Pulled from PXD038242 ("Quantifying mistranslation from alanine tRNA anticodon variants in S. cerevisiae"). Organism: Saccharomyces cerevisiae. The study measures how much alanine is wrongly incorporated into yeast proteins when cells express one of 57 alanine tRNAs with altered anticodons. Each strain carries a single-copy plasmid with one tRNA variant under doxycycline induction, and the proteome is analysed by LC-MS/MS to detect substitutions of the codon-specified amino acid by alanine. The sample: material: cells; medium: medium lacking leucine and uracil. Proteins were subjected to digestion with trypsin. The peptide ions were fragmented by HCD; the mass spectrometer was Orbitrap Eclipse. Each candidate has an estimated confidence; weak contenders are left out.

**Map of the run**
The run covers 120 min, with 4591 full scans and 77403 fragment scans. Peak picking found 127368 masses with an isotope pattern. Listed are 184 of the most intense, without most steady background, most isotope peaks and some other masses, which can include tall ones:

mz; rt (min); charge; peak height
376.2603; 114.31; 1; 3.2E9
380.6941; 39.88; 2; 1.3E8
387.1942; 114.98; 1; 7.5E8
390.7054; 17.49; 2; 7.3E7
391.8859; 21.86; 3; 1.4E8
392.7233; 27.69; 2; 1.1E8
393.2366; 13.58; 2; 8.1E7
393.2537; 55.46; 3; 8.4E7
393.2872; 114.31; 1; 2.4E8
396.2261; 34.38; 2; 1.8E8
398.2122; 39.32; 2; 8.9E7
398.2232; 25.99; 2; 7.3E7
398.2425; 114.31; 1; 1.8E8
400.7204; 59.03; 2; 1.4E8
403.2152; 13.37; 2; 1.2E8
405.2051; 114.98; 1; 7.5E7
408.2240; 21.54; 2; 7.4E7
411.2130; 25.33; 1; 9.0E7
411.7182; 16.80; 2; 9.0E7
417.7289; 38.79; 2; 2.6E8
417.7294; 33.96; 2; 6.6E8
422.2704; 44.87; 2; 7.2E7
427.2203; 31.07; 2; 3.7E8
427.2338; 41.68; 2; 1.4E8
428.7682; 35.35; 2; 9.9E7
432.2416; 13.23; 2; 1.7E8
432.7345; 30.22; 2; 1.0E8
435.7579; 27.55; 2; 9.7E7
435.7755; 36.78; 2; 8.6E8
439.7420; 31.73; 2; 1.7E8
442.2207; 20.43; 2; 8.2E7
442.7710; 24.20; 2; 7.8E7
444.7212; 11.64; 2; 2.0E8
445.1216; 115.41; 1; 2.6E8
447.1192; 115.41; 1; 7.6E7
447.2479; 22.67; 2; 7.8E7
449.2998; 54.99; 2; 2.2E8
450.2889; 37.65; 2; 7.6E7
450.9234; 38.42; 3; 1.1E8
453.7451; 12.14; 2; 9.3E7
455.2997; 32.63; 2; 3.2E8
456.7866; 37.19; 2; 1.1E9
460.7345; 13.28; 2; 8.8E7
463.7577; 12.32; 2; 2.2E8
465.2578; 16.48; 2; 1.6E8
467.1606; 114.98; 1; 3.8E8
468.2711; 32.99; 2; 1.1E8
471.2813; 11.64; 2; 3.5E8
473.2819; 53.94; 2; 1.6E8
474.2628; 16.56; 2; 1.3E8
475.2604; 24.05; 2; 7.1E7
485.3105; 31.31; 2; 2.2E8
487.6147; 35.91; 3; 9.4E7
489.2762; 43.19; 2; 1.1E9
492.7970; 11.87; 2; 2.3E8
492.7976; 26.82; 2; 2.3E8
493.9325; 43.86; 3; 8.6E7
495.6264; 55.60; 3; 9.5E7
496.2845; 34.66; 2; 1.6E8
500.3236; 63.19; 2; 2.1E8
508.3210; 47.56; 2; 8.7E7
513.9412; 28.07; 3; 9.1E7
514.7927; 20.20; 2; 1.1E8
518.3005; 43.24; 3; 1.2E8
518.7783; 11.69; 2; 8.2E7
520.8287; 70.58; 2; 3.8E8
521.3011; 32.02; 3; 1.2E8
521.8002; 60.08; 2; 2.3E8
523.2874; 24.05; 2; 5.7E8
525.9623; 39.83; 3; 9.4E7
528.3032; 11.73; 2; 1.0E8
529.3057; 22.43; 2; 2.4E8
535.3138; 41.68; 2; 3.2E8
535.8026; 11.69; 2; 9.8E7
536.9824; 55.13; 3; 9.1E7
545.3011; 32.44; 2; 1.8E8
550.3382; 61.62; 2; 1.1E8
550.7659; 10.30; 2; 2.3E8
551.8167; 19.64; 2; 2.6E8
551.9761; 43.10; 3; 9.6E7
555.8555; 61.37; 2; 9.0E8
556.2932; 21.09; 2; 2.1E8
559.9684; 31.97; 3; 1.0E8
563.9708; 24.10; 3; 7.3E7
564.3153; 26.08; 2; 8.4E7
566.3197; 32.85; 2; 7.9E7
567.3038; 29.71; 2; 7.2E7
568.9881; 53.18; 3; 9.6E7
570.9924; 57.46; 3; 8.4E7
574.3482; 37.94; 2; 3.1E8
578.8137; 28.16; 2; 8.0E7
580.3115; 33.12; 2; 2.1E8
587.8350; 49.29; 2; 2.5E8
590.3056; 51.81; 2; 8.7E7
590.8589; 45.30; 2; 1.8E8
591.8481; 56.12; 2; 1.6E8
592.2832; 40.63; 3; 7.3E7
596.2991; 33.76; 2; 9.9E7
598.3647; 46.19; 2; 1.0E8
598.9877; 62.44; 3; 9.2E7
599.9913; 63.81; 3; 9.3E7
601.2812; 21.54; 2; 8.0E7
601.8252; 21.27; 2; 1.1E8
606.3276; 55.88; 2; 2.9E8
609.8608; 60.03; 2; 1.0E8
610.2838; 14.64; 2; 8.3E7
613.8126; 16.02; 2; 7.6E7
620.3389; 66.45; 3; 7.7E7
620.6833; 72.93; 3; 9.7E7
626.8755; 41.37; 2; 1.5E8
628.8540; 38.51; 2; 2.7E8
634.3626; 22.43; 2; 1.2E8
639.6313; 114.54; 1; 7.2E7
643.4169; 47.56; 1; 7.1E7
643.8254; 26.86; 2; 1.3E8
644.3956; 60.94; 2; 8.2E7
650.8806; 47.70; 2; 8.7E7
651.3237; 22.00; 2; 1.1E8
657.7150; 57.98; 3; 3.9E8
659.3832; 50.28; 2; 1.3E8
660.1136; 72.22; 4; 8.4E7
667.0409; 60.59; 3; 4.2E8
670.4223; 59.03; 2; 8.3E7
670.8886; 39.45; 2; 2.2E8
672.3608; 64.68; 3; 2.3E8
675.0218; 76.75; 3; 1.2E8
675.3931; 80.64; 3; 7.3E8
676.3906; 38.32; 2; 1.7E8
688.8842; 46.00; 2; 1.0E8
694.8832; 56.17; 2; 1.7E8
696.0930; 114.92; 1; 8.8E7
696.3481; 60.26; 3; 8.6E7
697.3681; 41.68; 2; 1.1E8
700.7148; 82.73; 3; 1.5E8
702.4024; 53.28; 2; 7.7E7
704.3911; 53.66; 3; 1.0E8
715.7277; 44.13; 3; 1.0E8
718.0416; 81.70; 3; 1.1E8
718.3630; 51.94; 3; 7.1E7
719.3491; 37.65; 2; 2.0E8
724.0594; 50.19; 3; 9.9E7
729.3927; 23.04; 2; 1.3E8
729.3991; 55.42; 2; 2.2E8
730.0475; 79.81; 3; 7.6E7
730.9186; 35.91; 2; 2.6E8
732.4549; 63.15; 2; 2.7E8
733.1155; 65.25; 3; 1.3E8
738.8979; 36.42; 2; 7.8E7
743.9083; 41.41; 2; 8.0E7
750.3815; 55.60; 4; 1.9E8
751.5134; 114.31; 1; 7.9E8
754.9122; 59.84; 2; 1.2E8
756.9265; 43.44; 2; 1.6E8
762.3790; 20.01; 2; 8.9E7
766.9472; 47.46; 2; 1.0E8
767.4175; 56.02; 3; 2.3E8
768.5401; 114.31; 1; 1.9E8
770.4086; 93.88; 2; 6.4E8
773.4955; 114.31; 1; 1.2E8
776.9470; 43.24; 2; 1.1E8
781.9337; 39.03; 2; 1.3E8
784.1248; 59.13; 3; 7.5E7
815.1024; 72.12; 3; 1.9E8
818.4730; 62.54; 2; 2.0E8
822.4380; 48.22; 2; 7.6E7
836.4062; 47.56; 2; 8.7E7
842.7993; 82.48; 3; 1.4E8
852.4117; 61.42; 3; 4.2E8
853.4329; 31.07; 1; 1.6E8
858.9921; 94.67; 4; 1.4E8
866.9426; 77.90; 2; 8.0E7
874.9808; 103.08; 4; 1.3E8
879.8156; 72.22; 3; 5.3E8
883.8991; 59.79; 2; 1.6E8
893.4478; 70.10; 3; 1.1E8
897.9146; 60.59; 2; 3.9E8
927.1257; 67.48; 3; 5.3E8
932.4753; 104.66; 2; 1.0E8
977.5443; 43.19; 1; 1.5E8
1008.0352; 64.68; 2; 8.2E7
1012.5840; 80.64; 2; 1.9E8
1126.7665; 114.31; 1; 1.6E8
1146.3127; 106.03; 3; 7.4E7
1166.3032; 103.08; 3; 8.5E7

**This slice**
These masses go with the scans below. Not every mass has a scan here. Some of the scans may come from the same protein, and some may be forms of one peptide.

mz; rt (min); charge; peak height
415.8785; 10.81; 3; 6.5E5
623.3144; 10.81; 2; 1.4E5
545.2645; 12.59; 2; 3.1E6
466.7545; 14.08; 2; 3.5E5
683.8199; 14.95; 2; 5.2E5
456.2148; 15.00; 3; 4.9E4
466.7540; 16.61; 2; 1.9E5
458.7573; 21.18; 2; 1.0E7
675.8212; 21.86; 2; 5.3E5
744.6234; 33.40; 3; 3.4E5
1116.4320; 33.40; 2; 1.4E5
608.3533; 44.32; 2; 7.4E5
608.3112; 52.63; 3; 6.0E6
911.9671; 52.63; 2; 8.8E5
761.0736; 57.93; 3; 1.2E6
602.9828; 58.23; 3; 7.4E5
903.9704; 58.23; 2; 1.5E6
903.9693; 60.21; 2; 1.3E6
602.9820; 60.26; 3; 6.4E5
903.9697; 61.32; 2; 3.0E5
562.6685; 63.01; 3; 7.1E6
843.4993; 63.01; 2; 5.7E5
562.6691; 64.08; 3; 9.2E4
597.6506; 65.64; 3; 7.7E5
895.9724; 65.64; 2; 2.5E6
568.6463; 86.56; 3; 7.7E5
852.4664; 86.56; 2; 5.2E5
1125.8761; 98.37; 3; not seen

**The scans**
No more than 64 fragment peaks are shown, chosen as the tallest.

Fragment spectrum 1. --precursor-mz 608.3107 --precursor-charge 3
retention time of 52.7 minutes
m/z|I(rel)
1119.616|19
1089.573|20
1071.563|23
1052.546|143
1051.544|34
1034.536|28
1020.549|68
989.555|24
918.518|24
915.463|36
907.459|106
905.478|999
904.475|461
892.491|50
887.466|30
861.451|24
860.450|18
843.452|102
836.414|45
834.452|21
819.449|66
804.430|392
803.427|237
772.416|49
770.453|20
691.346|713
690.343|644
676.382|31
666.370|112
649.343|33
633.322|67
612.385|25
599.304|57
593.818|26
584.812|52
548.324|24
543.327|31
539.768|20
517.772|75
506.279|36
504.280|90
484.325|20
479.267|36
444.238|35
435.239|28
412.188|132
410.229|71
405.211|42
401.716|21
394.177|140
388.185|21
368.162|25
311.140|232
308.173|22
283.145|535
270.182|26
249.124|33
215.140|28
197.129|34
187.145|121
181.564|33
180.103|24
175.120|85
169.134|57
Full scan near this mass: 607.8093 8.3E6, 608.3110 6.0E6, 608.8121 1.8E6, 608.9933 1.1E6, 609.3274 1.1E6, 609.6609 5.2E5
Matched peaks: y(1) = 175.120, y(4) = 506.279, y(7) = 834.452, y(10) = 1089.573, y(11)^2+ = 593.818, b(3) = 270.182, y(5)-CH4SO = 543.327, y(7)-CH4SO = 770.453, y(10)-H2O = 1071.563, y(11)-H2O^2+ = 584.812
ID: GVLM(ox)YGPPGTGK(ac)TLM(ox)AR, fairly high

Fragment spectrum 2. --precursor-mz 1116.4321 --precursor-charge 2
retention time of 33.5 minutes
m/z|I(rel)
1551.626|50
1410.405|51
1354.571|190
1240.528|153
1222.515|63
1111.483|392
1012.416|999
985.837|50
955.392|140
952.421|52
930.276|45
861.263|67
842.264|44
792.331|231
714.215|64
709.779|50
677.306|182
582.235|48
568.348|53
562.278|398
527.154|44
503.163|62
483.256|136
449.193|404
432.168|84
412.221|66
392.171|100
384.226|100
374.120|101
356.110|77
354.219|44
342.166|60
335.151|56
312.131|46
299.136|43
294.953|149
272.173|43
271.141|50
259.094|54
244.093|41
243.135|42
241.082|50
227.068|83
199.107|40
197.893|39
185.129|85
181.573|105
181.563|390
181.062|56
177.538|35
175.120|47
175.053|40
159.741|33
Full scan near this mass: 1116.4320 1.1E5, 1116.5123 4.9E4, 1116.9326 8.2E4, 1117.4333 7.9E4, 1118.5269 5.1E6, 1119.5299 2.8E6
Matched peaks: y(1) = 175.120, y(2) = 335.151, y(3) = 392.171, y(4) = 449.193, y(5) = 562.278, y(6) = 677.306, y(7) = 792.331, y(8) = 955.392, y(9) = 1012.416, y(10) = 1111.483, y(11) = 1240.528, y(12) = 1354.571, b(3) = 374.120, b(4) = 503.163, y(4)-NH3 = 432.168, y(11)-H2O = 1222.515, b(2)-H2O = 227.068, b(3)-H2O = 356.110, b(7)-NH3 = 861.263, EE-H2O internal = 241.082, EN internal = 244.093, EE internal = 259.094
ID: EDEENNM(ox)NEVGYDDIGGC(cam)R, high

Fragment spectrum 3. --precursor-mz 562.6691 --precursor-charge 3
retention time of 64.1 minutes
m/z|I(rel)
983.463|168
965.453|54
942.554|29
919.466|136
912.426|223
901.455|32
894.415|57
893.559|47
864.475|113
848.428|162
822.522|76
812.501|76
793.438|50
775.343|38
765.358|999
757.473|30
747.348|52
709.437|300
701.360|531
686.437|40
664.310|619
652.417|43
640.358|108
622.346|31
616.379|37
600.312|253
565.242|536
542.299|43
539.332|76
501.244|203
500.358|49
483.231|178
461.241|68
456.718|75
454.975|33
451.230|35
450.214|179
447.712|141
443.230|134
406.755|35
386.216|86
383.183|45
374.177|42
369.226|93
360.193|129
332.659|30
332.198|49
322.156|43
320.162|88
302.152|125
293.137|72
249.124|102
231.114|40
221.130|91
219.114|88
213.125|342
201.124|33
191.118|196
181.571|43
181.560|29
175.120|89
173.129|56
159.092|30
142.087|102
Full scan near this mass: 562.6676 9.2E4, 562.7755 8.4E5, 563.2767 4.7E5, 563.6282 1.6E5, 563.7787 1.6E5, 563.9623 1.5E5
Matched peaks: y(1) = 175.120, y(3) = 369.226, y(4) = 539.332, y(5) = 652.417, y(6) = 709.437, y(7) = 822.522, y(8) = 893.559, b(6) = 793.438, b(7) = 864.475
ID: HPQLFK(ac)AIGIK(ac)PPR, very low

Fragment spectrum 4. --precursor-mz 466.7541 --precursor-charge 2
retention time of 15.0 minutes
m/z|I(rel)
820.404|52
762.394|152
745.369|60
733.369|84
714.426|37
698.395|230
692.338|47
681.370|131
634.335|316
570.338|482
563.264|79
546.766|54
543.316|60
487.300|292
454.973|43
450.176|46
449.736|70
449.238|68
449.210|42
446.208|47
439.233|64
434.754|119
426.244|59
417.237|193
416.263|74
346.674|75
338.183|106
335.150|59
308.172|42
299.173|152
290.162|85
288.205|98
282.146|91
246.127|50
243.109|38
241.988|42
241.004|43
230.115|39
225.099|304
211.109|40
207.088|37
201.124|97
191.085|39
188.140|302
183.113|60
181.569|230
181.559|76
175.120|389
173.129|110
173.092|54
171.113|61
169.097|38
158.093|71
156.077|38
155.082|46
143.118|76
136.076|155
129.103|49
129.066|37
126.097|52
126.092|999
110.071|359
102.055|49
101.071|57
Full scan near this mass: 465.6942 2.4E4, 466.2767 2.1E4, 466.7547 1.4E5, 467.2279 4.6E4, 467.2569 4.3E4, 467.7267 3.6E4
Matched peaks: y(1) = 175.120, y(2) = 288.205, y(3) = 416.263, y(4) = 487.300, y(5) = 634.335, y(6) = 762.394, b(2) = 299.173, b(3) = 446.208, y(1)-NH3 = 158.093, y(5)-CH4SO = 570.338, y(6)-CH4SO = 698.395, y(6)-NH3 = 745.369, b(2)-NH3 = 282.146, a(1) = 143.118, precursor-CH4SO^2+ = 434.754, imm Q = 101.071, imm K(ac)-NH3 = 126.092
ID: K(ac)QM(ox)AQIR, fairly high

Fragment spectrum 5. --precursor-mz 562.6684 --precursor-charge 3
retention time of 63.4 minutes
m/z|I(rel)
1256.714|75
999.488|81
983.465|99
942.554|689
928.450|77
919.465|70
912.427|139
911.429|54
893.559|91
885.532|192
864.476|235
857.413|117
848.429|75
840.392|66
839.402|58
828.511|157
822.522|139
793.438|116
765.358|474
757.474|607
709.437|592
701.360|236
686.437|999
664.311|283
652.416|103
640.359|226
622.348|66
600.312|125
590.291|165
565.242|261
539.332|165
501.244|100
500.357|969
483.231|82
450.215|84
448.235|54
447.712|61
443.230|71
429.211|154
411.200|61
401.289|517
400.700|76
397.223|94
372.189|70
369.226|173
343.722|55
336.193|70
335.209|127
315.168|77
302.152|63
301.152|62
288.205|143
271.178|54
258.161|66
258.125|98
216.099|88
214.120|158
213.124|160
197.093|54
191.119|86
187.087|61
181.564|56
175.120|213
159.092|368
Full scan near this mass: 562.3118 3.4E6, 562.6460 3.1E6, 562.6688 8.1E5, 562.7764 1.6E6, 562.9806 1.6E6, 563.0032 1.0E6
Matched peaks: y(1) = 175.120, y(3) = 369.226, y(4) = 539.332, y(5) = 652.416, y(6) = 709.437, y(7) = 822.522, y(8) = 893.559, b(6) = 793.438, b(6)^2+ = 397.223, b(7) = 864.476
ID: HPQLFK(ac)AIGIK(ac)PPR, medium

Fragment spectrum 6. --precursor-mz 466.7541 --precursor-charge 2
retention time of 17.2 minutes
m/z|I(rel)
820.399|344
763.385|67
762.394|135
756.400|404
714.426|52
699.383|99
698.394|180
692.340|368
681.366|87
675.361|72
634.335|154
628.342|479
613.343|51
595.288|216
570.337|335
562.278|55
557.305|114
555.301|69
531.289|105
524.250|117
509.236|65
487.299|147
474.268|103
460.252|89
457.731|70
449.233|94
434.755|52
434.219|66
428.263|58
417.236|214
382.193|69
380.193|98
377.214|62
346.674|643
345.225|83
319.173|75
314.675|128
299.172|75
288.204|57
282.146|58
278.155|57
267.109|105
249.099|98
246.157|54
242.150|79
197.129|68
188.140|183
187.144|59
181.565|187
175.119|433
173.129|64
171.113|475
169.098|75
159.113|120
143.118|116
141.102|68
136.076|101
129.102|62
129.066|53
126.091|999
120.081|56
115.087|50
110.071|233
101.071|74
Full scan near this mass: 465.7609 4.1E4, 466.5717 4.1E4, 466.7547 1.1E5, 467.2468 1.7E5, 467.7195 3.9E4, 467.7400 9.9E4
The same precursor as scan 4, but 2 min later. Shared peaks include scan 4's b(2), y(1), y(2), y(4), y(5) and y(6).
Matched peaks: y(1) = 175.119, y(2) = 288.204, y(4) = 487.299, y(5) = 634.335, y(6) = 762.394, b(2) = 299.172, y(5)-CH4SO = 570.337, y(6)-CH4SO = 698.394, b(2)-NH3 = 282.146, a(1) = 143.118, precursor-CH4SO^2+ = 434.755, imm Q = 101.071, imm K(ac)-NH3 = 126.091
ID: K(ac)QM(ox)AQIR, medium; else (ac)-KQM(ox)AQIR, very low
Localization is not certain.

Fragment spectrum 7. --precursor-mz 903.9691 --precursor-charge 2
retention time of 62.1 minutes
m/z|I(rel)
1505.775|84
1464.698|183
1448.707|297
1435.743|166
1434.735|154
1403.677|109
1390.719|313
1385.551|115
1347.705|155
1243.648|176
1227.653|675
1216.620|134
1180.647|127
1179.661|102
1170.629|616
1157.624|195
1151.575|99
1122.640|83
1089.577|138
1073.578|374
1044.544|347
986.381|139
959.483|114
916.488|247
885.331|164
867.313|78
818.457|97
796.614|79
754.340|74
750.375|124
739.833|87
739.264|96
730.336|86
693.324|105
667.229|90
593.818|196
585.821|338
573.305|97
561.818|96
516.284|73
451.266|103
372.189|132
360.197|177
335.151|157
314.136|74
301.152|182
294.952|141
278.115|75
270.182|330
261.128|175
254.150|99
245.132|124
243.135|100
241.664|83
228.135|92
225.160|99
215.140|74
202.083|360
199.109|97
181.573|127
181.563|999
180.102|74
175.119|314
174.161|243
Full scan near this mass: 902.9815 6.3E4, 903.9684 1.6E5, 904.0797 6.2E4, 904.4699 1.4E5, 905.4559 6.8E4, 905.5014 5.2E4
Relative to scan 1, the neutral mass is about 15.99 Da lighter. Recurring here: that scan's b(3) and y(1). Shifted by that mass, divided by the ion's charge: scan 1's y(7) to 818.457, y(10) to 1073.578, y(11)^2+ to 585.821.
Matched peaks: y(1) = 175.119, y(7) = 818.457, y(10) = 1073.578, y(11) = 1170.629, y(11)^2+ = 585.821, y(12) = 1227.653, y(13) = 1390.719, b(3) = 270.182, b(5)-CH4SO = 516.284, b(6)-CH4SO = 573.305, VLM(ox) internal = 360.197
ID: GVLM(ox)YGPPGTGK(ac)TLMAR, high

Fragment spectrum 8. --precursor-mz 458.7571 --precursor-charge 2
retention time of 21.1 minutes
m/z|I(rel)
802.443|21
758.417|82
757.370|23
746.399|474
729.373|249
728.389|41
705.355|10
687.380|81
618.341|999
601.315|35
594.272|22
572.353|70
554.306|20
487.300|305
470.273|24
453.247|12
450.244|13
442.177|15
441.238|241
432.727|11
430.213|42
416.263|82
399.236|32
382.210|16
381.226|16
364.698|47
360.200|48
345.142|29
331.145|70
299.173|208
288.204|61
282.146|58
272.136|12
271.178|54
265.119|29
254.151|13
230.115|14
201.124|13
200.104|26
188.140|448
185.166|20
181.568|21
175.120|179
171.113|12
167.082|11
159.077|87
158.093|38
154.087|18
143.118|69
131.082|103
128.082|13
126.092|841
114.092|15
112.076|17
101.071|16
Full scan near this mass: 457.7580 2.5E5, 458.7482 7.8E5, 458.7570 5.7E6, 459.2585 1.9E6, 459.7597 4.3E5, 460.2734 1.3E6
Compared with scan 4, the neutral mass is about 15.99 Da lighter. The peaks in common include scan 4's b(2), y(1), y(2), y(3) and y(4). Shifted by that mass: scan 4's b(3) to 430.213, y(5) to 618.341, y(6) to 746.399.
Matched peaks: y(1) = 175.120, y(2) = 288.204, y(3) = 416.263, y(4) = 487.300, y(5) = 618.341, y(6) = 746.399, b(2) = 299.173, b(3) = 430.213, y(1)-NH3 = 158.093, y(3)-NH3 = 399.236, y(4)-NH3 = 470.273, y(5)-NH3 = 601.315, y(6)-NH3 = 729.373, b(2)-NH3 = 282.146, a(1) = 143.118, a(2) = 271.178, precursor-NH3^2+ = 450.244, AQ internal = 200.104, QMA internal = 331.145, imm Q = 101.071, imm K(ac)-NH3 = 126.092
ID: K(ac)QMAQIR, fairly high; else (ac)-KQMAQIR, very low
Localization is not certain.

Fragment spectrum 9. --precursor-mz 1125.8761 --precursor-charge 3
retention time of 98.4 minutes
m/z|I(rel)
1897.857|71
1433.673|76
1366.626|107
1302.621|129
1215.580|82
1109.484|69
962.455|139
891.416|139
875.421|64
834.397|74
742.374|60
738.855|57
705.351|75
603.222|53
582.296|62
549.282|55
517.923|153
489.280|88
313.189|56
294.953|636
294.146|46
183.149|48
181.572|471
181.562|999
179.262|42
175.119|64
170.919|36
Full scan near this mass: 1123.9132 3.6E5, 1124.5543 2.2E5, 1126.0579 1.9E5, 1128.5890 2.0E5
Matched peaks: y(1) = 175.119, y(4) = 489.280, y(6) = 705.351, y(7) = 834.397, y(8) = 891.416, y(9) = 962.455, y(10) = 1109.484, y(12) = 1366.626, y(12)-CH4SO = 1302.621, y(13)-CH4SO = 1433.673
ID: AVANETGAFFFLINGPEVMSK(ac)M(ox)AGESESNLR as its M+1 isotope, low; else AVANETGAFFFLIN(deam)GPEVMSK(ac)M(ox)AGESESNLR, very low; else AVAN(deam)ETGAFFFLINGPEVMSK(ac)M(ox)AGESESNLR, very low
A deamidated peptide is hard to tell from a heavier isotope of the unmodified one.

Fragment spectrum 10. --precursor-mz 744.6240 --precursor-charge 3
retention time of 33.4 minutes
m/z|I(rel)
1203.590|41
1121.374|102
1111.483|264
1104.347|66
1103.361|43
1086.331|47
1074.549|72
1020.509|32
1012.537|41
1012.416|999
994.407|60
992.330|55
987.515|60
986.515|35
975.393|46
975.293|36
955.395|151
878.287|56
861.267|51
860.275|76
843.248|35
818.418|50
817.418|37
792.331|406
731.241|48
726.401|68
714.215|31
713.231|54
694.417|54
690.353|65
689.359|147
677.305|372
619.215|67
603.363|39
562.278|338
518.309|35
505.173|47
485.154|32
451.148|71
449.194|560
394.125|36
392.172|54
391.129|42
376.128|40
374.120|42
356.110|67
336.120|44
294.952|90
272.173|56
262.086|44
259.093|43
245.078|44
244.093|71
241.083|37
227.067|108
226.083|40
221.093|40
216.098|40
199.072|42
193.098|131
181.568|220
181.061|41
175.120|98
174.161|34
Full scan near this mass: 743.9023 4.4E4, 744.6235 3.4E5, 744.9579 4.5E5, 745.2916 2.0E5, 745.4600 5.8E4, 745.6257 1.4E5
The same neutral mass as scan 2, at another charge and at about the same time. The peaks in common include that scan's y(3), y(4), y(5), y(6), y(7), y(8), y(9) and y(10).
Matched peaks: y(1) = 175.120, y(3) = 392.172, y(4) = 449.194, y(5) = 562.278, y(6) = 677.305, y(7) = 792.331, y(8) = 955.395, y(9) = 1012.416, y(10) = 1111.483, b(2) = 245.078, b(3) = 374.120, b(7) = 878.287, b(8) = 992.330, b(9) = 1121.374, b(2)-H2O = 227.067, b(3)-H2O = 356.110, b(4)-H2O = 485.154, b(7)-H2O = 860.275, b(7)-NH3 = 861.267, b(8)-NH3 = 975.293, b(9)-H2O = 1103.361, b(9)-NH3 = 1104.347, GY-CO internal = 193.098, EN-CO internal = 216.098, GY internal = 221.093, EN-H2O internal = 226.083, EE-H2O internal = 241.083, EN internal = 244.093, EE internal = 259.093, NM(ox) internal = 262.086, GYD internal = 336.120, NNM(ox) internal = 376.128, M(ox)NE internal = 391.129, YDD internal = 394.125, GYDD internal = 451.148, ENNM(ox) internal = 505.173
ID: EDEENNM(ox)NEVGYDDIGGC(cam)R, high

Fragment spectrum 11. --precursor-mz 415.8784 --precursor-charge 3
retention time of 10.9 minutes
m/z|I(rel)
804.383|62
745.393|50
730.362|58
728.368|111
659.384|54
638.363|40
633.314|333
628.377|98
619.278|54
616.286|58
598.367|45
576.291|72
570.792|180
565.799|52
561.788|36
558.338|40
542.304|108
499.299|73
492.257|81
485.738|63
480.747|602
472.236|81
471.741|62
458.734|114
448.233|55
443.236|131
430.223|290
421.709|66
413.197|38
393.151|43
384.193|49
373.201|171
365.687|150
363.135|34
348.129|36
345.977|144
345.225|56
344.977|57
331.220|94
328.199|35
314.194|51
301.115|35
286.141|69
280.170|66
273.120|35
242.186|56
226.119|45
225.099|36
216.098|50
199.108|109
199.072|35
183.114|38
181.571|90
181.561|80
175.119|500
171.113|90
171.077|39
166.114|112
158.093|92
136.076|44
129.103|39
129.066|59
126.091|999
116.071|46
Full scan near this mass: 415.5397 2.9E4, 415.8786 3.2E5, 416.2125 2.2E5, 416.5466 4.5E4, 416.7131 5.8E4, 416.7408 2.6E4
Matched peaks: y(1) = 175.119, y(2) = 331.220, y(2)^2+ = 166.114, y(4)^2+ = 280.170, y(6) = 745.393, y(6)^2+ = 373.201, y(7)^2+ = 430.223, y(8)^2+ = 480.747, y(9)^2+ = 565.799, b(2) = 286.141, y(1)-NH3 = 158.093, y(2)-NH3 = 314.194, y(3)-NH3 = 443.236, y(4)-NH3 = 542.304, y(6)-NH3 = 728.368, y(7)-NH3^2+ = 421.709, y(8)-H2O^2+ = 471.741, y(8)-NH3^2+ = 472.236, TNG internal = 273.120, NGE internal = 301.115, imm K(ac)-NH3 = 126.091
ID: DK(ac)TNGEVERR, high

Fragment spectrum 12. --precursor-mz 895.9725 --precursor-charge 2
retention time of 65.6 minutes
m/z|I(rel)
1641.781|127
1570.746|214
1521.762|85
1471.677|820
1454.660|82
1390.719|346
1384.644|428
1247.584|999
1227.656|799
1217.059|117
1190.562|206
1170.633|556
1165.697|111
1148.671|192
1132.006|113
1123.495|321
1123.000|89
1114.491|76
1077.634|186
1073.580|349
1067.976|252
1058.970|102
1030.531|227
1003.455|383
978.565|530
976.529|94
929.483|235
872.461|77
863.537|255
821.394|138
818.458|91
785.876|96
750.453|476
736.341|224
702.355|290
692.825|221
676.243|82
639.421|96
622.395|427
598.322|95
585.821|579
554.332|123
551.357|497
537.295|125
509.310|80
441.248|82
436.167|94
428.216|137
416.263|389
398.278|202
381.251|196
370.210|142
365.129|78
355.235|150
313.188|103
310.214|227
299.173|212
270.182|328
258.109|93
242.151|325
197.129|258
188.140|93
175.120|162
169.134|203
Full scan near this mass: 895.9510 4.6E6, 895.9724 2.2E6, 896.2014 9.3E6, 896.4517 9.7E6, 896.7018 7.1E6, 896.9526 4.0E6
Against scan 7, this peptide measures about 15.99 Da lighter. Recurring here: scan 7's b(3), y(1), y(7), y(10), y(11), y(11)^2+, y(12) and y(13).
Matched peaks: y(1) = 175.120, y(7) = 818.458, y(9) = 976.529, y(10) = 1073.580, y(10)^2+ = 537.295, y(11) = 1170.633, y(11)^2+ = 585.821, y(12) = 1227.656, y(13) = 1390.719, y(14) = 1521.762, b(3) = 270.182
ID: GVLMYGPPGTGK(ac)TLMAR, high

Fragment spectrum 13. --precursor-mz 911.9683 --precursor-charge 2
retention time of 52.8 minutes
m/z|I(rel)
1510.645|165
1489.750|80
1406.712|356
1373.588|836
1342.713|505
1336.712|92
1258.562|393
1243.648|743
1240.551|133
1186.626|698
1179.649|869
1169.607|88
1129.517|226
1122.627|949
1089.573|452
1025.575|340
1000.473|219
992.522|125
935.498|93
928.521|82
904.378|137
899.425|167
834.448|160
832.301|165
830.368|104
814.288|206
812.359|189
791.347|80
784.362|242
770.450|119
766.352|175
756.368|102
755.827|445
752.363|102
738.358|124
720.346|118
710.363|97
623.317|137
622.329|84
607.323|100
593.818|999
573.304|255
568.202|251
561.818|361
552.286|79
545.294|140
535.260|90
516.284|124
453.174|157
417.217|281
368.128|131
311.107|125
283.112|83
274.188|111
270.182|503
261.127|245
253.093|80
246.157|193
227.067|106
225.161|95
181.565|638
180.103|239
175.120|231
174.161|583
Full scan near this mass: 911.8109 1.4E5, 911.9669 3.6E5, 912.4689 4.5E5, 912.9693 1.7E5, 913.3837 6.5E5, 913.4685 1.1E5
The same neutral mass as scan 1, at another charge and at about the same time. The peaks in common include that scan's b(3), y(1), y(7), y(10) and y(11)^2+.
Matched peaks: y(1) = 175.120, y(2) = 246.157, y(5) = 607.323, y(7) = 834.448, y(8) = 935.498, y(9) = 992.522, y(10) = 1089.573, y(10)^2+ = 545.294, y(11) = 1186.626, y(11)^2+ = 593.818, y(12) = 1243.648, y(12)^2+ = 622.329, y(13) = 1406.712, b(3) = 270.182, b(4) = 417.217, y(7)-CH4SO = 770.450, y(9)-CH4SO = 928.521, y(10)-CH4SO = 1025.575, y(11)-CH4SO = 1122.627, y(11)-NH3 = 1169.607, y(11)-CH4SO^2+ = 561.818, y(12)-CH4SO = 1179.649, y(13)-CH4SO = 1342.713, y(14)-CH4SO = 1489.750, b(5)-CH4SO = 516.284, b(6)-CH4SO = 573.304, M(ox)YG internal = 368.128
ID: GVLM(ox)YGPPGTGK(ac)TLM(ox)AR, high

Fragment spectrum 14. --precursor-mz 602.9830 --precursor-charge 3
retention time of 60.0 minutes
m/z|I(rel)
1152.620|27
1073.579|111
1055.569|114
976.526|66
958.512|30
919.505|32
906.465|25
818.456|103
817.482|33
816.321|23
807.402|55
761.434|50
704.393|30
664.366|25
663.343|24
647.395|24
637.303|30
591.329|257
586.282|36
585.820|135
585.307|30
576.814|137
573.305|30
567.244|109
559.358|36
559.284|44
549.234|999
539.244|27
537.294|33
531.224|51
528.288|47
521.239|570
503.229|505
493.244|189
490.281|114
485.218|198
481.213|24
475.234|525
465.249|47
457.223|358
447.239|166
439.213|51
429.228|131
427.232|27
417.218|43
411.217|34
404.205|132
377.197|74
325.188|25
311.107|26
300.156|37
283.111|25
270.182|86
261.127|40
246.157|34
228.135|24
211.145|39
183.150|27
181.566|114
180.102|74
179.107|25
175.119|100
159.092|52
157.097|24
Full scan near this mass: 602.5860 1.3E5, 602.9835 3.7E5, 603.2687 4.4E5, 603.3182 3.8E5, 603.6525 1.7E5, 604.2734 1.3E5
Same neutral mass as scan 7, in a different charge state, but 2 min earlier. Recurring here: scan 7's b(3), y(1), y(7), y(10) and y(11)^2+.
Matched peaks: y(1) = 175.119, y(2) = 246.157, y(3) = 377.197, y(4) = 490.281, y(5) = 591.329, y(6) = 761.434, y(7) = 818.456, y(8) = 919.505, y(9) = 976.526, y(10) = 1073.579, y(10)^2+ = 537.294, y(11)^2+ = 585.820, b(2) = 157.097, b(3) = 270.182, b(4) = 417.218, b(6) = 637.303, y(9)-H2O = 958.512, y(10)-H2O = 1055.569, y(10)-H2O^2+ = 528.288, y(11)-H2O = 1152.620, y(11)-H2O^2+ = 576.814, b(6)-CH4SO = 573.305, LM(ox)YG internal = 481.213
ID: GVLM(ox)YGPPGTGK(ac)TLMAR, high

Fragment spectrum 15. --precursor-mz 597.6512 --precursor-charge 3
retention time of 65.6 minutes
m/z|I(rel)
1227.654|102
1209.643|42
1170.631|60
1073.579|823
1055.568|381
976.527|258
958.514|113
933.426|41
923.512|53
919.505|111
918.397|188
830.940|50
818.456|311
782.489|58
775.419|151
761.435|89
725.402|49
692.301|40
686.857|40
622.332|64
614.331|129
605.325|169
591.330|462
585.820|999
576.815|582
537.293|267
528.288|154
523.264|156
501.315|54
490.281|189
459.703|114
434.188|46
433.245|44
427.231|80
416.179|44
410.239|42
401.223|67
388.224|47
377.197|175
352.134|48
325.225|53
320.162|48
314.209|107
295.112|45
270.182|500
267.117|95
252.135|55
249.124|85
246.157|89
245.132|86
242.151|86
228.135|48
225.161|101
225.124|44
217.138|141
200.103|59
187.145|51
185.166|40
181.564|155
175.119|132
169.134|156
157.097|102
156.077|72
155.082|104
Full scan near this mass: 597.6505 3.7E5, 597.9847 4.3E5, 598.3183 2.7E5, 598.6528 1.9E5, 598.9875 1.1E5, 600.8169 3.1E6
The same neutral mass as scan 12, in a different charge state and at about the same time. Recurring here: that scan's y(1), y(7), y(9), y(10), y(10)^2+, y(11), y(11)^2+ and y(12).
Matched peaks: y(1) = 175.119, y(2) = 246.157, y(3) = 377.197, y(4) = 490.281, y(5) = 591.330, y(6) = 761.435, y(7) = 818.456, y(8) = 919.505, y(9) = 976.527, y(10) = 1073.579, y(10)^2+ = 537.293, y(11) = 1170.631, y(11)^2+ = 585.820, y(12) = 1227.654, y(12)^2+ = 614.331, b(2) = 157.097, b(3) = 270.182, b(4) = 401.223, y(9)-H2O = 958.514, y(10)-H2O = 1055.568, y(10)-H2O^2+ = 528.288, y(11)-H2O^2+ = 576.815, y(12)-H2O = 1209.643, y(12)-H2O^2+ = 605.325, y(13)-H2O^2+ = 686.857, GP internal = 155.082, LM-CO internal = 217.138, GK(ac) internal = 228.135, LM internal = 245.132, GPP internal = 252.135, MY-CO internal = 267.117, MY internal = 295.112, MYG internal = 352.134
ID: GVLMYGPPGTGK(ac)TLMAR, high

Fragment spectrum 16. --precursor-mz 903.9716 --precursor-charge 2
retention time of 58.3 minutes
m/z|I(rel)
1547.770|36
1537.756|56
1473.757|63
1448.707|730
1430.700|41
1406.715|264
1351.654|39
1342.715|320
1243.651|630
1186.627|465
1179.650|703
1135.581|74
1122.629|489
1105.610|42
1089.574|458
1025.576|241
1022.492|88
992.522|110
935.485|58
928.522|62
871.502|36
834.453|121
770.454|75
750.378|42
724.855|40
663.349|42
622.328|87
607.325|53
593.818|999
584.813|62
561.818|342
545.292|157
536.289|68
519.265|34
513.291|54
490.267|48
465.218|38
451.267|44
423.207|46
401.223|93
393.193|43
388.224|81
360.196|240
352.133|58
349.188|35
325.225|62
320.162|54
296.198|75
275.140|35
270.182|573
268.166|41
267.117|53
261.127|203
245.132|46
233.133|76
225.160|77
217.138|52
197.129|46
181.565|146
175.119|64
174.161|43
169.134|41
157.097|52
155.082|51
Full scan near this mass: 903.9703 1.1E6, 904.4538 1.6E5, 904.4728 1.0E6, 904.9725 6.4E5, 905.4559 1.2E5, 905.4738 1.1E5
Same neutral mass as scan 14, in a different charge state, but 2 min earlier. A modification may sit on another residue here, which would move the fragments between the two sites. Shared peaks include that scan's b(2), b(3) and y(1).
Matched peaks: y(1) = 175.119, y(3) = 393.193, y(5) = 607.325, y(7) = 834.453, y(9) = 992.522, y(10) = 1089.574, y(10)^2+ = 545.292, y(11) = 1186.627, y(11)^2+ = 593.818, y(12) = 1243.651, y(12)^2+ = 622.328, y(13) = 1406.715, y(14) = 1537.756, b(2) = 157.097, b(3) = 270.182, b(4) = 401.223, y(7)-CH4SO = 770.454, y(8)-CH4SO = 871.502, y(9)-CH4SO = 928.522, y(10)-CH4SO = 1025.576, y(10)-CH4SO^2+ = 513.291, y(10)-H2O^2+ = 536.289, y(11)-CH4SO = 1122.629, y(11)-CH4SO^2+ = 561.818, y(11)-H2O^2+ = 584.813, y(12)-CH4SO = 1179.650, y(13)-CH4SO = 1342.715, y(14)-CH4SO = 1473.757, GP internal = 155.082, LM-CO internal = 217.138, LM(ox)-CO internal = 233.133, LM internal = 245.132, LM(ox) internal = 261.127, MYG internal = 352.133, LMYG internal = 465.218
ID: GVLMYGPPGTGK(ac)TLM(ox)AR, high

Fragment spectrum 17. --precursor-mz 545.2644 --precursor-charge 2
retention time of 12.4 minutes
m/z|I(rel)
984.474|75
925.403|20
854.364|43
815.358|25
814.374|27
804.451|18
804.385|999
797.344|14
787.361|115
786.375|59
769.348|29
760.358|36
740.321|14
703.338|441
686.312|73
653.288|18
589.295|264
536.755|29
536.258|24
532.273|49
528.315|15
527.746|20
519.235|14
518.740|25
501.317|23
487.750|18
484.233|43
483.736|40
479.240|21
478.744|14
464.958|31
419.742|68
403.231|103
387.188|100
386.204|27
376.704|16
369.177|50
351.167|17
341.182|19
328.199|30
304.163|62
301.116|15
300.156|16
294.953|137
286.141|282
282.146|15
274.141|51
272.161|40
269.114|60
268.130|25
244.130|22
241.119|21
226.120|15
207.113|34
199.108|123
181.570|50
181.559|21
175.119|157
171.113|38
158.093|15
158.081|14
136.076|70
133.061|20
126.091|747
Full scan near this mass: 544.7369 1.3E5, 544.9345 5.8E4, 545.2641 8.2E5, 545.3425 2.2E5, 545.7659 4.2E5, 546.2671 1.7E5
Compared with scan 11, this peptide measures about 156.10 Da lighter. The peaks in common include scan 11's b(2) and y(1). Moved by the same mass, divided by the ion's charge: that scan's y(6) to 589.295 (y(5) here), y(9)^2+ to 487.750 (y(8)^2+ here).
Matched peaks: y(1) = 175.119, y(2) = 304.163, y(3) = 403.231, y(4) = 532.273, y(5) = 589.295, y(6) = 703.338, y(7) = 804.385, y(8)^2+ = 487.750, b(2) = 286.141, b(3) = 387.188, y(1)-NH3 = 158.093, y(3)-NH3 = 386.204, y(6)-NH3 = 686.312, y(7)-NH3 = 787.361, y(8)-H2O^2+ = 478.744, y(8)-NH3^2+ = 479.240, b(2)-H2O = 268.130, b(2)-NH3 = 269.114, b(3)-H2O = 369.177, precursor-H2O^2+ = 536.258, precursor-NH3^2+ = 536.755, K(ac)T internal = 272.161, NGE internal = 301.116, imm K(ac)-NH3 = 126.091
ID: DK(ac)TNGEVER, high
Another precursor seems to contribute: YANSGEYER (2+), giving y(5) = 653.288, y(6) = 740.321, y(7) = 854.364, y(8) = 925.403

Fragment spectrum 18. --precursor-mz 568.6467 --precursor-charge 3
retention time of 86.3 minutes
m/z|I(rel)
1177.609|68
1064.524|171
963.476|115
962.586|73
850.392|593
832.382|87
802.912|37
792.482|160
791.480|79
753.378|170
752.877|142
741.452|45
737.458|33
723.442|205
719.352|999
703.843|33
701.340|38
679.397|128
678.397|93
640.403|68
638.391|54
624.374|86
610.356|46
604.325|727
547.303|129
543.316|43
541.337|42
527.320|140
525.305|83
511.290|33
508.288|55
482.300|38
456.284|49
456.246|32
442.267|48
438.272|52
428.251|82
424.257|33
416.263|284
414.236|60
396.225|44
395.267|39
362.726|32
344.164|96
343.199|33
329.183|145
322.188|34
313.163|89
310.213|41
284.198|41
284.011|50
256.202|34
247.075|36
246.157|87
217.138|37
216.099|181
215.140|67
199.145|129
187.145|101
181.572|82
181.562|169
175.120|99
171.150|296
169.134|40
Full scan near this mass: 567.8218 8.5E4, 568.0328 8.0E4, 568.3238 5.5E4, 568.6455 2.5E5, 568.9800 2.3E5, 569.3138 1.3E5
Matched peaks: y(1) = 175.120, y(2) = 246.157, y(3) = 416.263, y(4) = 547.303, y(5) = 604.325, y(6) = 719.352, y(7) = 850.392, y(8) = 963.476, y(9) = 1064.524, y(10) = 1177.609, b(2) = 199.145, b(4) = 414.236, b(5) = 527.320, b(6) = 640.403, b(7) = 741.452, y(6)-H2O = 701.340, y(7)-H2O = 832.382, b(4)-H2O = 396.225, b(7)-H2O = 723.442, a(2) = 171.150, LT-CO internal = 187.145, LT internal = 215.140, SQ internal = 216.099, MD internal = 247.075, SQL internal = 329.183, VSQL internal = 428.251, SQLL internal = 442.267, QLLT internal = 456.284
ID: VVSQLLTLMDGMK(ac)AR, high

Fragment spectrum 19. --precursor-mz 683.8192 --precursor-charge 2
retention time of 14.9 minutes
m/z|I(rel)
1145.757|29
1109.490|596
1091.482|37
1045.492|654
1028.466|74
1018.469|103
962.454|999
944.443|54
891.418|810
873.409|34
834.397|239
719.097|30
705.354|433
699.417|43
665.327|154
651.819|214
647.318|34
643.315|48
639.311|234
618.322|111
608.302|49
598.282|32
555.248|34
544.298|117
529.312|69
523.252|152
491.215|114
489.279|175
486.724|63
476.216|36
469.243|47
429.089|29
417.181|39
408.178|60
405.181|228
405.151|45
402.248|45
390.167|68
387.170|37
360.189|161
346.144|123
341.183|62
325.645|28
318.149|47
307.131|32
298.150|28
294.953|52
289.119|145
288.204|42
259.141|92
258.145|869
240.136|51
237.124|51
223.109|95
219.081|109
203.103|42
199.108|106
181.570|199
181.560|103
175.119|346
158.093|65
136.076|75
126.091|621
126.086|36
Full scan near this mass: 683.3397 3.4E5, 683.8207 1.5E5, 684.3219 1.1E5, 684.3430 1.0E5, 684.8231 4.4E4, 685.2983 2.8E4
Matched peaks: y(1) = 175.119, y(2) = 288.204, y(3) = 402.248, y(4) = 489.279, y(5) = 618.322, y(6) = 705.354, y(7) = 834.397, y(8) = 891.418, y(9) = 962.454, y(10) = 1109.490, y(10)^2+ = 555.248, b(2) = 258.145, b(3) = 405.181, b(4) = 476.216, y(1)-NH3 = 158.093, y(8)-H2O = 873.409, y(9)-H2O = 944.443, y(10)-CH4SO = 1045.492, y(10)-H2O = 1091.482, y(10)-CH4SO^2+ = 523.252, b(2)-H2O = 240.136, b(3)-CH4SO = 341.183, b(3)-H2O = 387.170, b(5)-CH4SO = 469.243, b(6)-CH4SO = 598.282, precursor-CH4SO^2+ = 651.819, M(ox)A internal = 219.081, K(ac)M(ox) internal = 318.149, imm K(ac)-NH3 = 126.091
ID: SK(ac)M(ox)AGESESNLR, high

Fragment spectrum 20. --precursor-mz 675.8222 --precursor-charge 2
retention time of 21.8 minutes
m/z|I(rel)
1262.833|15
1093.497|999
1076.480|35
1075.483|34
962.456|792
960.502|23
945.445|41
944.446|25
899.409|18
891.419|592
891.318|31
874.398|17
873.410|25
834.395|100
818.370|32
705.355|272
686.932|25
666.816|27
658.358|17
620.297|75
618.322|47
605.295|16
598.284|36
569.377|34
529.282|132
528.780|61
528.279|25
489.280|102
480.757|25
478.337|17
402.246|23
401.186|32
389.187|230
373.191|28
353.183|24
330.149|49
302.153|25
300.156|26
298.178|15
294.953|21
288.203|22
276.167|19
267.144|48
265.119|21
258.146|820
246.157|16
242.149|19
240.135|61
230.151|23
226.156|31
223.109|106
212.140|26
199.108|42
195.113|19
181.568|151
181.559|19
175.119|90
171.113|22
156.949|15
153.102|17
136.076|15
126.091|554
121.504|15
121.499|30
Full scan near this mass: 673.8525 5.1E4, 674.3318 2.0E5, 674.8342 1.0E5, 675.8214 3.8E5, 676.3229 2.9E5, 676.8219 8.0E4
Compared with scan 19, this peptide measures about 15.99 Da lighter. The peaks in common include that scan's y(2), y(3), y(4), y(5), y(6), y(7), y(8) and y(9). Moved by the same mass: scan 19's b(3) to 389.187, y(10) to 1093.497.
Matched peaks: y(1) = 175.119, y(2) = 288.203, y(3) = 402.246, y(4) = 489.280, y(5) = 618.322, y(6) = 705.355, y(6)^2+ = 353.183, y(7) = 834.395, y(8) = 891.419, y(9) = 962.456, y(10) = 1093.497, b(2) = 258.146, b(3) = 389.187, y(8)-H2O = 873.410, y(8)-NH3 = 874.398, y(9)-H2O = 944.446, y(10)-H2O = 1075.483, y(10)-NH3 = 1076.480, b(2)-H2O = 240.135, a(2) = 230.151, precursor-H2O^2+ = 666.816, K(ac)M internal = 302.153, K(ac)MA internal = 373.191, imm K(ac)-NH3 = 126.091
ID: SK(ac)MAGESESNLR, high

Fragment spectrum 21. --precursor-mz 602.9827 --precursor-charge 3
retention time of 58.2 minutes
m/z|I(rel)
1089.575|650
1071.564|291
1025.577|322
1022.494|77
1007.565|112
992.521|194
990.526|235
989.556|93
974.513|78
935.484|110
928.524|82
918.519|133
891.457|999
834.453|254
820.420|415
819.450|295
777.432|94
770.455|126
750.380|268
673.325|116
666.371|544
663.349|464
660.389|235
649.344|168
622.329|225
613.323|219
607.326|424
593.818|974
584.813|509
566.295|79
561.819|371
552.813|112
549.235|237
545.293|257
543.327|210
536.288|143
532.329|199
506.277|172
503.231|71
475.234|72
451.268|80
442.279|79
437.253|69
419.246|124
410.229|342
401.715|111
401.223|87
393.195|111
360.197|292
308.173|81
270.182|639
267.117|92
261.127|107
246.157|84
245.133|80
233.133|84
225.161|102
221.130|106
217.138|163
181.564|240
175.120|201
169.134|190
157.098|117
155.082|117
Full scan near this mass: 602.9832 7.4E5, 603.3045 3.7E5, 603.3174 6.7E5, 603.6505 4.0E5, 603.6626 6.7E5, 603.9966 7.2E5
The same precursor as scan 14, but 2 min earlier. A modification may sit on another residue here, which would move the fragments between the two sites. Recurring here: scan 14's b(2), b(3), y(1) and y(2).
Matched peaks: y(1) = 175.120, y(2) = 246.157, y(3) = 393.195, y(4) = 506.277, y(5) = 607.326, y(6) = 777.432, y(7) = 834.453, y(9) = 992.521, y(10) = 1089.575, y(10)^2+ = 545.293, y(11)^2+ = 593.818, y(12)^2+ = 622.329, b(2) = 157.098, b(3) = 270.182, b(4) = 401.223, y(4)-CH4SO = 442.279, y(5)-CH4SO = 543.327, y(7)-CH4SO = 770.455, y(9)-CH4SO = 928.524, y(9)-H2O = 974.513, y(10)-CH4SO = 1025.577, y(10)-H2O = 1071.564, y(10)-H2O^2+ = 536.288, y(11)-CH4SO^2+ = 561.819, y(11)-H2O^2+ = 584.813, y(12)-H2O^2+ = 613.323, GP internal = 155.082, LM-CO internal = 217.138, LM(ox)-CO internal = 233.133, LM internal = 245.133, LM(ox) internal = 261.127
ID: GVLMYGPPGTGK(ac)TLM(ox)AR, high

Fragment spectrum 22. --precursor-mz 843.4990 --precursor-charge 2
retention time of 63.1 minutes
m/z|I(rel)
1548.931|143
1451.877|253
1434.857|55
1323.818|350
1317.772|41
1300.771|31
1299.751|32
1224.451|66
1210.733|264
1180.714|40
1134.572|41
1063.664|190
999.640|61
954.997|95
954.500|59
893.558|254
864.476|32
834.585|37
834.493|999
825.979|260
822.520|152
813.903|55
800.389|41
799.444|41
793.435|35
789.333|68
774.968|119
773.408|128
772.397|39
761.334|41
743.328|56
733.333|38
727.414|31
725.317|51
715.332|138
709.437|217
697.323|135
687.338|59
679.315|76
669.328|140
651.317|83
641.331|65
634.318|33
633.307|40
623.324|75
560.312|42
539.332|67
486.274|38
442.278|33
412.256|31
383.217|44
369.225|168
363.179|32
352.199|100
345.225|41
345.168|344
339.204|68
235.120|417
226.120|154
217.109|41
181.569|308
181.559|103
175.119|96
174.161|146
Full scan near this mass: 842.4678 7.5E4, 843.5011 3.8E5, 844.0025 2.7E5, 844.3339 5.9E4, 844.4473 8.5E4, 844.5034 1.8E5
Matched peaks: y(1) = 175.119, y(3) = 369.225, y(4) = 539.332, y(6) = 709.437, y(7) = 822.520, y(8) = 893.558, y(9) = 1063.664, y(10) = 1210.733, y(11) = 1323.818, y(12) = 1451.877, y(13) = 1548.931, y(13)^2+ = 774.968, b(2) = 235.120, b(3) = 363.179, b(6) = 793.435, b(7) = 864.476, b(11) = 1317.772, y(3)-NH3 = 352.199, y(12)-NH3 = 1434.857, b(2)-H2O = 217.109, b(3)-H2O = 345.168, b(11)-H2O = 1299.751, precursor-H2O^2+ = 834.493, PQ internal = 226.120, PQL internal = 339.204, K(ac)AIG internal = 412.256, PQLF internal = 486.274, PQLFK(ac)A internal = 727.414
ID: HPQLFK(ac)AIGIK(ac)PPR, fairly high

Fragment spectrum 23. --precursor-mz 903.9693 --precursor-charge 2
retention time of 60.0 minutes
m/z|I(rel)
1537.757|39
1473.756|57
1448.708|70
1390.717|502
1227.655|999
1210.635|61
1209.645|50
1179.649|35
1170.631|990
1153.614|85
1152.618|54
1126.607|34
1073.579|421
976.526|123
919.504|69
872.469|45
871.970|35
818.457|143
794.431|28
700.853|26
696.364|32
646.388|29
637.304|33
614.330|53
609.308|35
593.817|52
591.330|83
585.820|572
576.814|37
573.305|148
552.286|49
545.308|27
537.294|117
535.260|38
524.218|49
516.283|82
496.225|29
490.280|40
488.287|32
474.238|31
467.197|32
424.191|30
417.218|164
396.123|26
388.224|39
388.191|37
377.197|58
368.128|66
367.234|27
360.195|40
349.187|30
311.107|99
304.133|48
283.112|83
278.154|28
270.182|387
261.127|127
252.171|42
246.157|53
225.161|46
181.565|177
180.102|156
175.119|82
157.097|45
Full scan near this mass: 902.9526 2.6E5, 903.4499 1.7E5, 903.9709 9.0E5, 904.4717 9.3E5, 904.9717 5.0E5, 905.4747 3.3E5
Same precursor as scan 7, but 2 min earlier. Shared peaks include that scan's b(3), y(1), y(7), y(10), y(11), y(11)^2+, y(12) and y(13).
Matched peaks: y(1) = 175.119, y(2) = 246.157, y(3) = 377.197, y(4) = 490.280, y(5) = 591.330, y(7) = 818.457, y(8) = 919.504, y(9) = 976.526, y(10) = 1073.579, y(10)^2+ = 537.294, y(11) = 1170.631, y(11)^2+ = 585.820, y(12) = 1227.655, y(12)^2+ = 614.330, y(13) = 1390.717, y(14) = 1537.757, b(2) = 157.097, b(3) = 270.182, b(4) = 417.218, b(6) = 637.304, y(11)-H2O = 1152.618, y(11)-NH3 = 1153.614, y(11)-H2O^2+ = 576.814, y(12)-H2O = 1209.645, y(12)-NH3 = 1210.635, y(14)-CH4SO = 1473.756, b(3)-H2O = 252.171, b(5)-CH4SO = 516.283, b(6)-CH4SO = 573.305, a(6) = 609.308, precursor-CH4SO^2+ = 871.970, LM(ox) internal = 261.127, M(ox)Y-CO internal = 283.112, M(ox)Y internal = 311.107, VLM(ox) internal = 360.195, M(ox)YG internal = 368.128, LM(ox)Y internal = 424.191, precursor-CH4SO^2+ M+1 = 872.469
ID: GVLM(ox)YGPPGTGK(ac)TLMAR, high

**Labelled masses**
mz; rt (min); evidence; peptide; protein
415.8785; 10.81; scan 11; DK(ac)TNGEVERR; CDC48
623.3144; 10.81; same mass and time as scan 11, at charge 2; DK(ac)TNGEVERR; CDC48
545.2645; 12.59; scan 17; DK(ac)TNGEVER; CDC48
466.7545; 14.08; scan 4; K(ac)QM(ox)AQIR; CDC48
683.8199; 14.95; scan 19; SK(ac)M(ox)AGESESNLR; CDC48
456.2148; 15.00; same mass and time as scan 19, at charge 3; SK(ac)M(ox)AGESESNLR; CDC48
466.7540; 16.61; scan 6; K(ac)QM(ox)AQIR (site uncertain); CDC48
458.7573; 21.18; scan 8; K(ac)QMAQIR (site uncertain); CDC48
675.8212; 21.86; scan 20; SK(ac)MAGESESNLR; CDC48
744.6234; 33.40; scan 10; EDEENNM(ox)NEVGYDDIGGC(cam)R; CDC48
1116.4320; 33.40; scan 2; EDEENNM(ox)NEVGYDDIGGC(cam)R; CDC48
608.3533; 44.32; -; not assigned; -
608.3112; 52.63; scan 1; GVLM(ox)YGPPGTGK(ac)TLM(ox)AR; CDC48
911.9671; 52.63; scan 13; GVLM(ox)YGPPGTGK(ac)TLM(ox)AR; CDC48
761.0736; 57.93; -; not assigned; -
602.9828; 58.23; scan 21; GVLMYGPPGTGK(ac)TLM(ox)AR; CDC48
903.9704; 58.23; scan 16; GVLMYGPPGTGK(ac)TLM(ox)AR; CDC48
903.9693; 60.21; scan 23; GVLM(ox)YGPPGTGK(ac)TLMAR; CDC48
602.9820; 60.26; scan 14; GVLM(ox)YGPPGTGK(ac)TLMAR; CDC48
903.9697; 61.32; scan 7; GVLM(ox)YGPPGTGK(ac)TLMAR; CDC48
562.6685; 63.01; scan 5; HPQLFK(ac)AIGIK(ac)PPR (uncertain); CDC48, if the peptide is right
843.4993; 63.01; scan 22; HPQLFK(ac)AIGIK(ac)PPR; CDC48
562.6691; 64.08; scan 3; HPQLFK(ac)AIGIK(ac)PPR (only a guess); CDC48, if the peptide is right
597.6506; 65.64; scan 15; GVLMYGPPGTGK(ac)TLMAR; CDC48
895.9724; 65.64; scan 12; GVLMYGPPGTGK(ac)TLMAR; CDC48
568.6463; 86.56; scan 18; VVSQLLTLMDGMK(ac)AR; CDC48
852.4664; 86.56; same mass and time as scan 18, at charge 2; VVSQLLTLMDGMK(ac)AR; CDC48
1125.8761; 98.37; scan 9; AVANETGAFFFLINGPEVMSK(ac)M(ox)AGESESNLR as its M+1 isotope (uncertain); CDC48

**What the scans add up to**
- Scans 1, 2, 4, 6, 7, 8, 9, 10, 11, 12, 13, 14, 15, 16, 17, 18, 19, 20, 21, 22 and 23: 9 peptides of Cell division control protein 48 (CDC48, P25694). These scans cover residues 202-227, 236-297 and 324-348 of its 835 residues. Scans 3 and 5 may belong here too.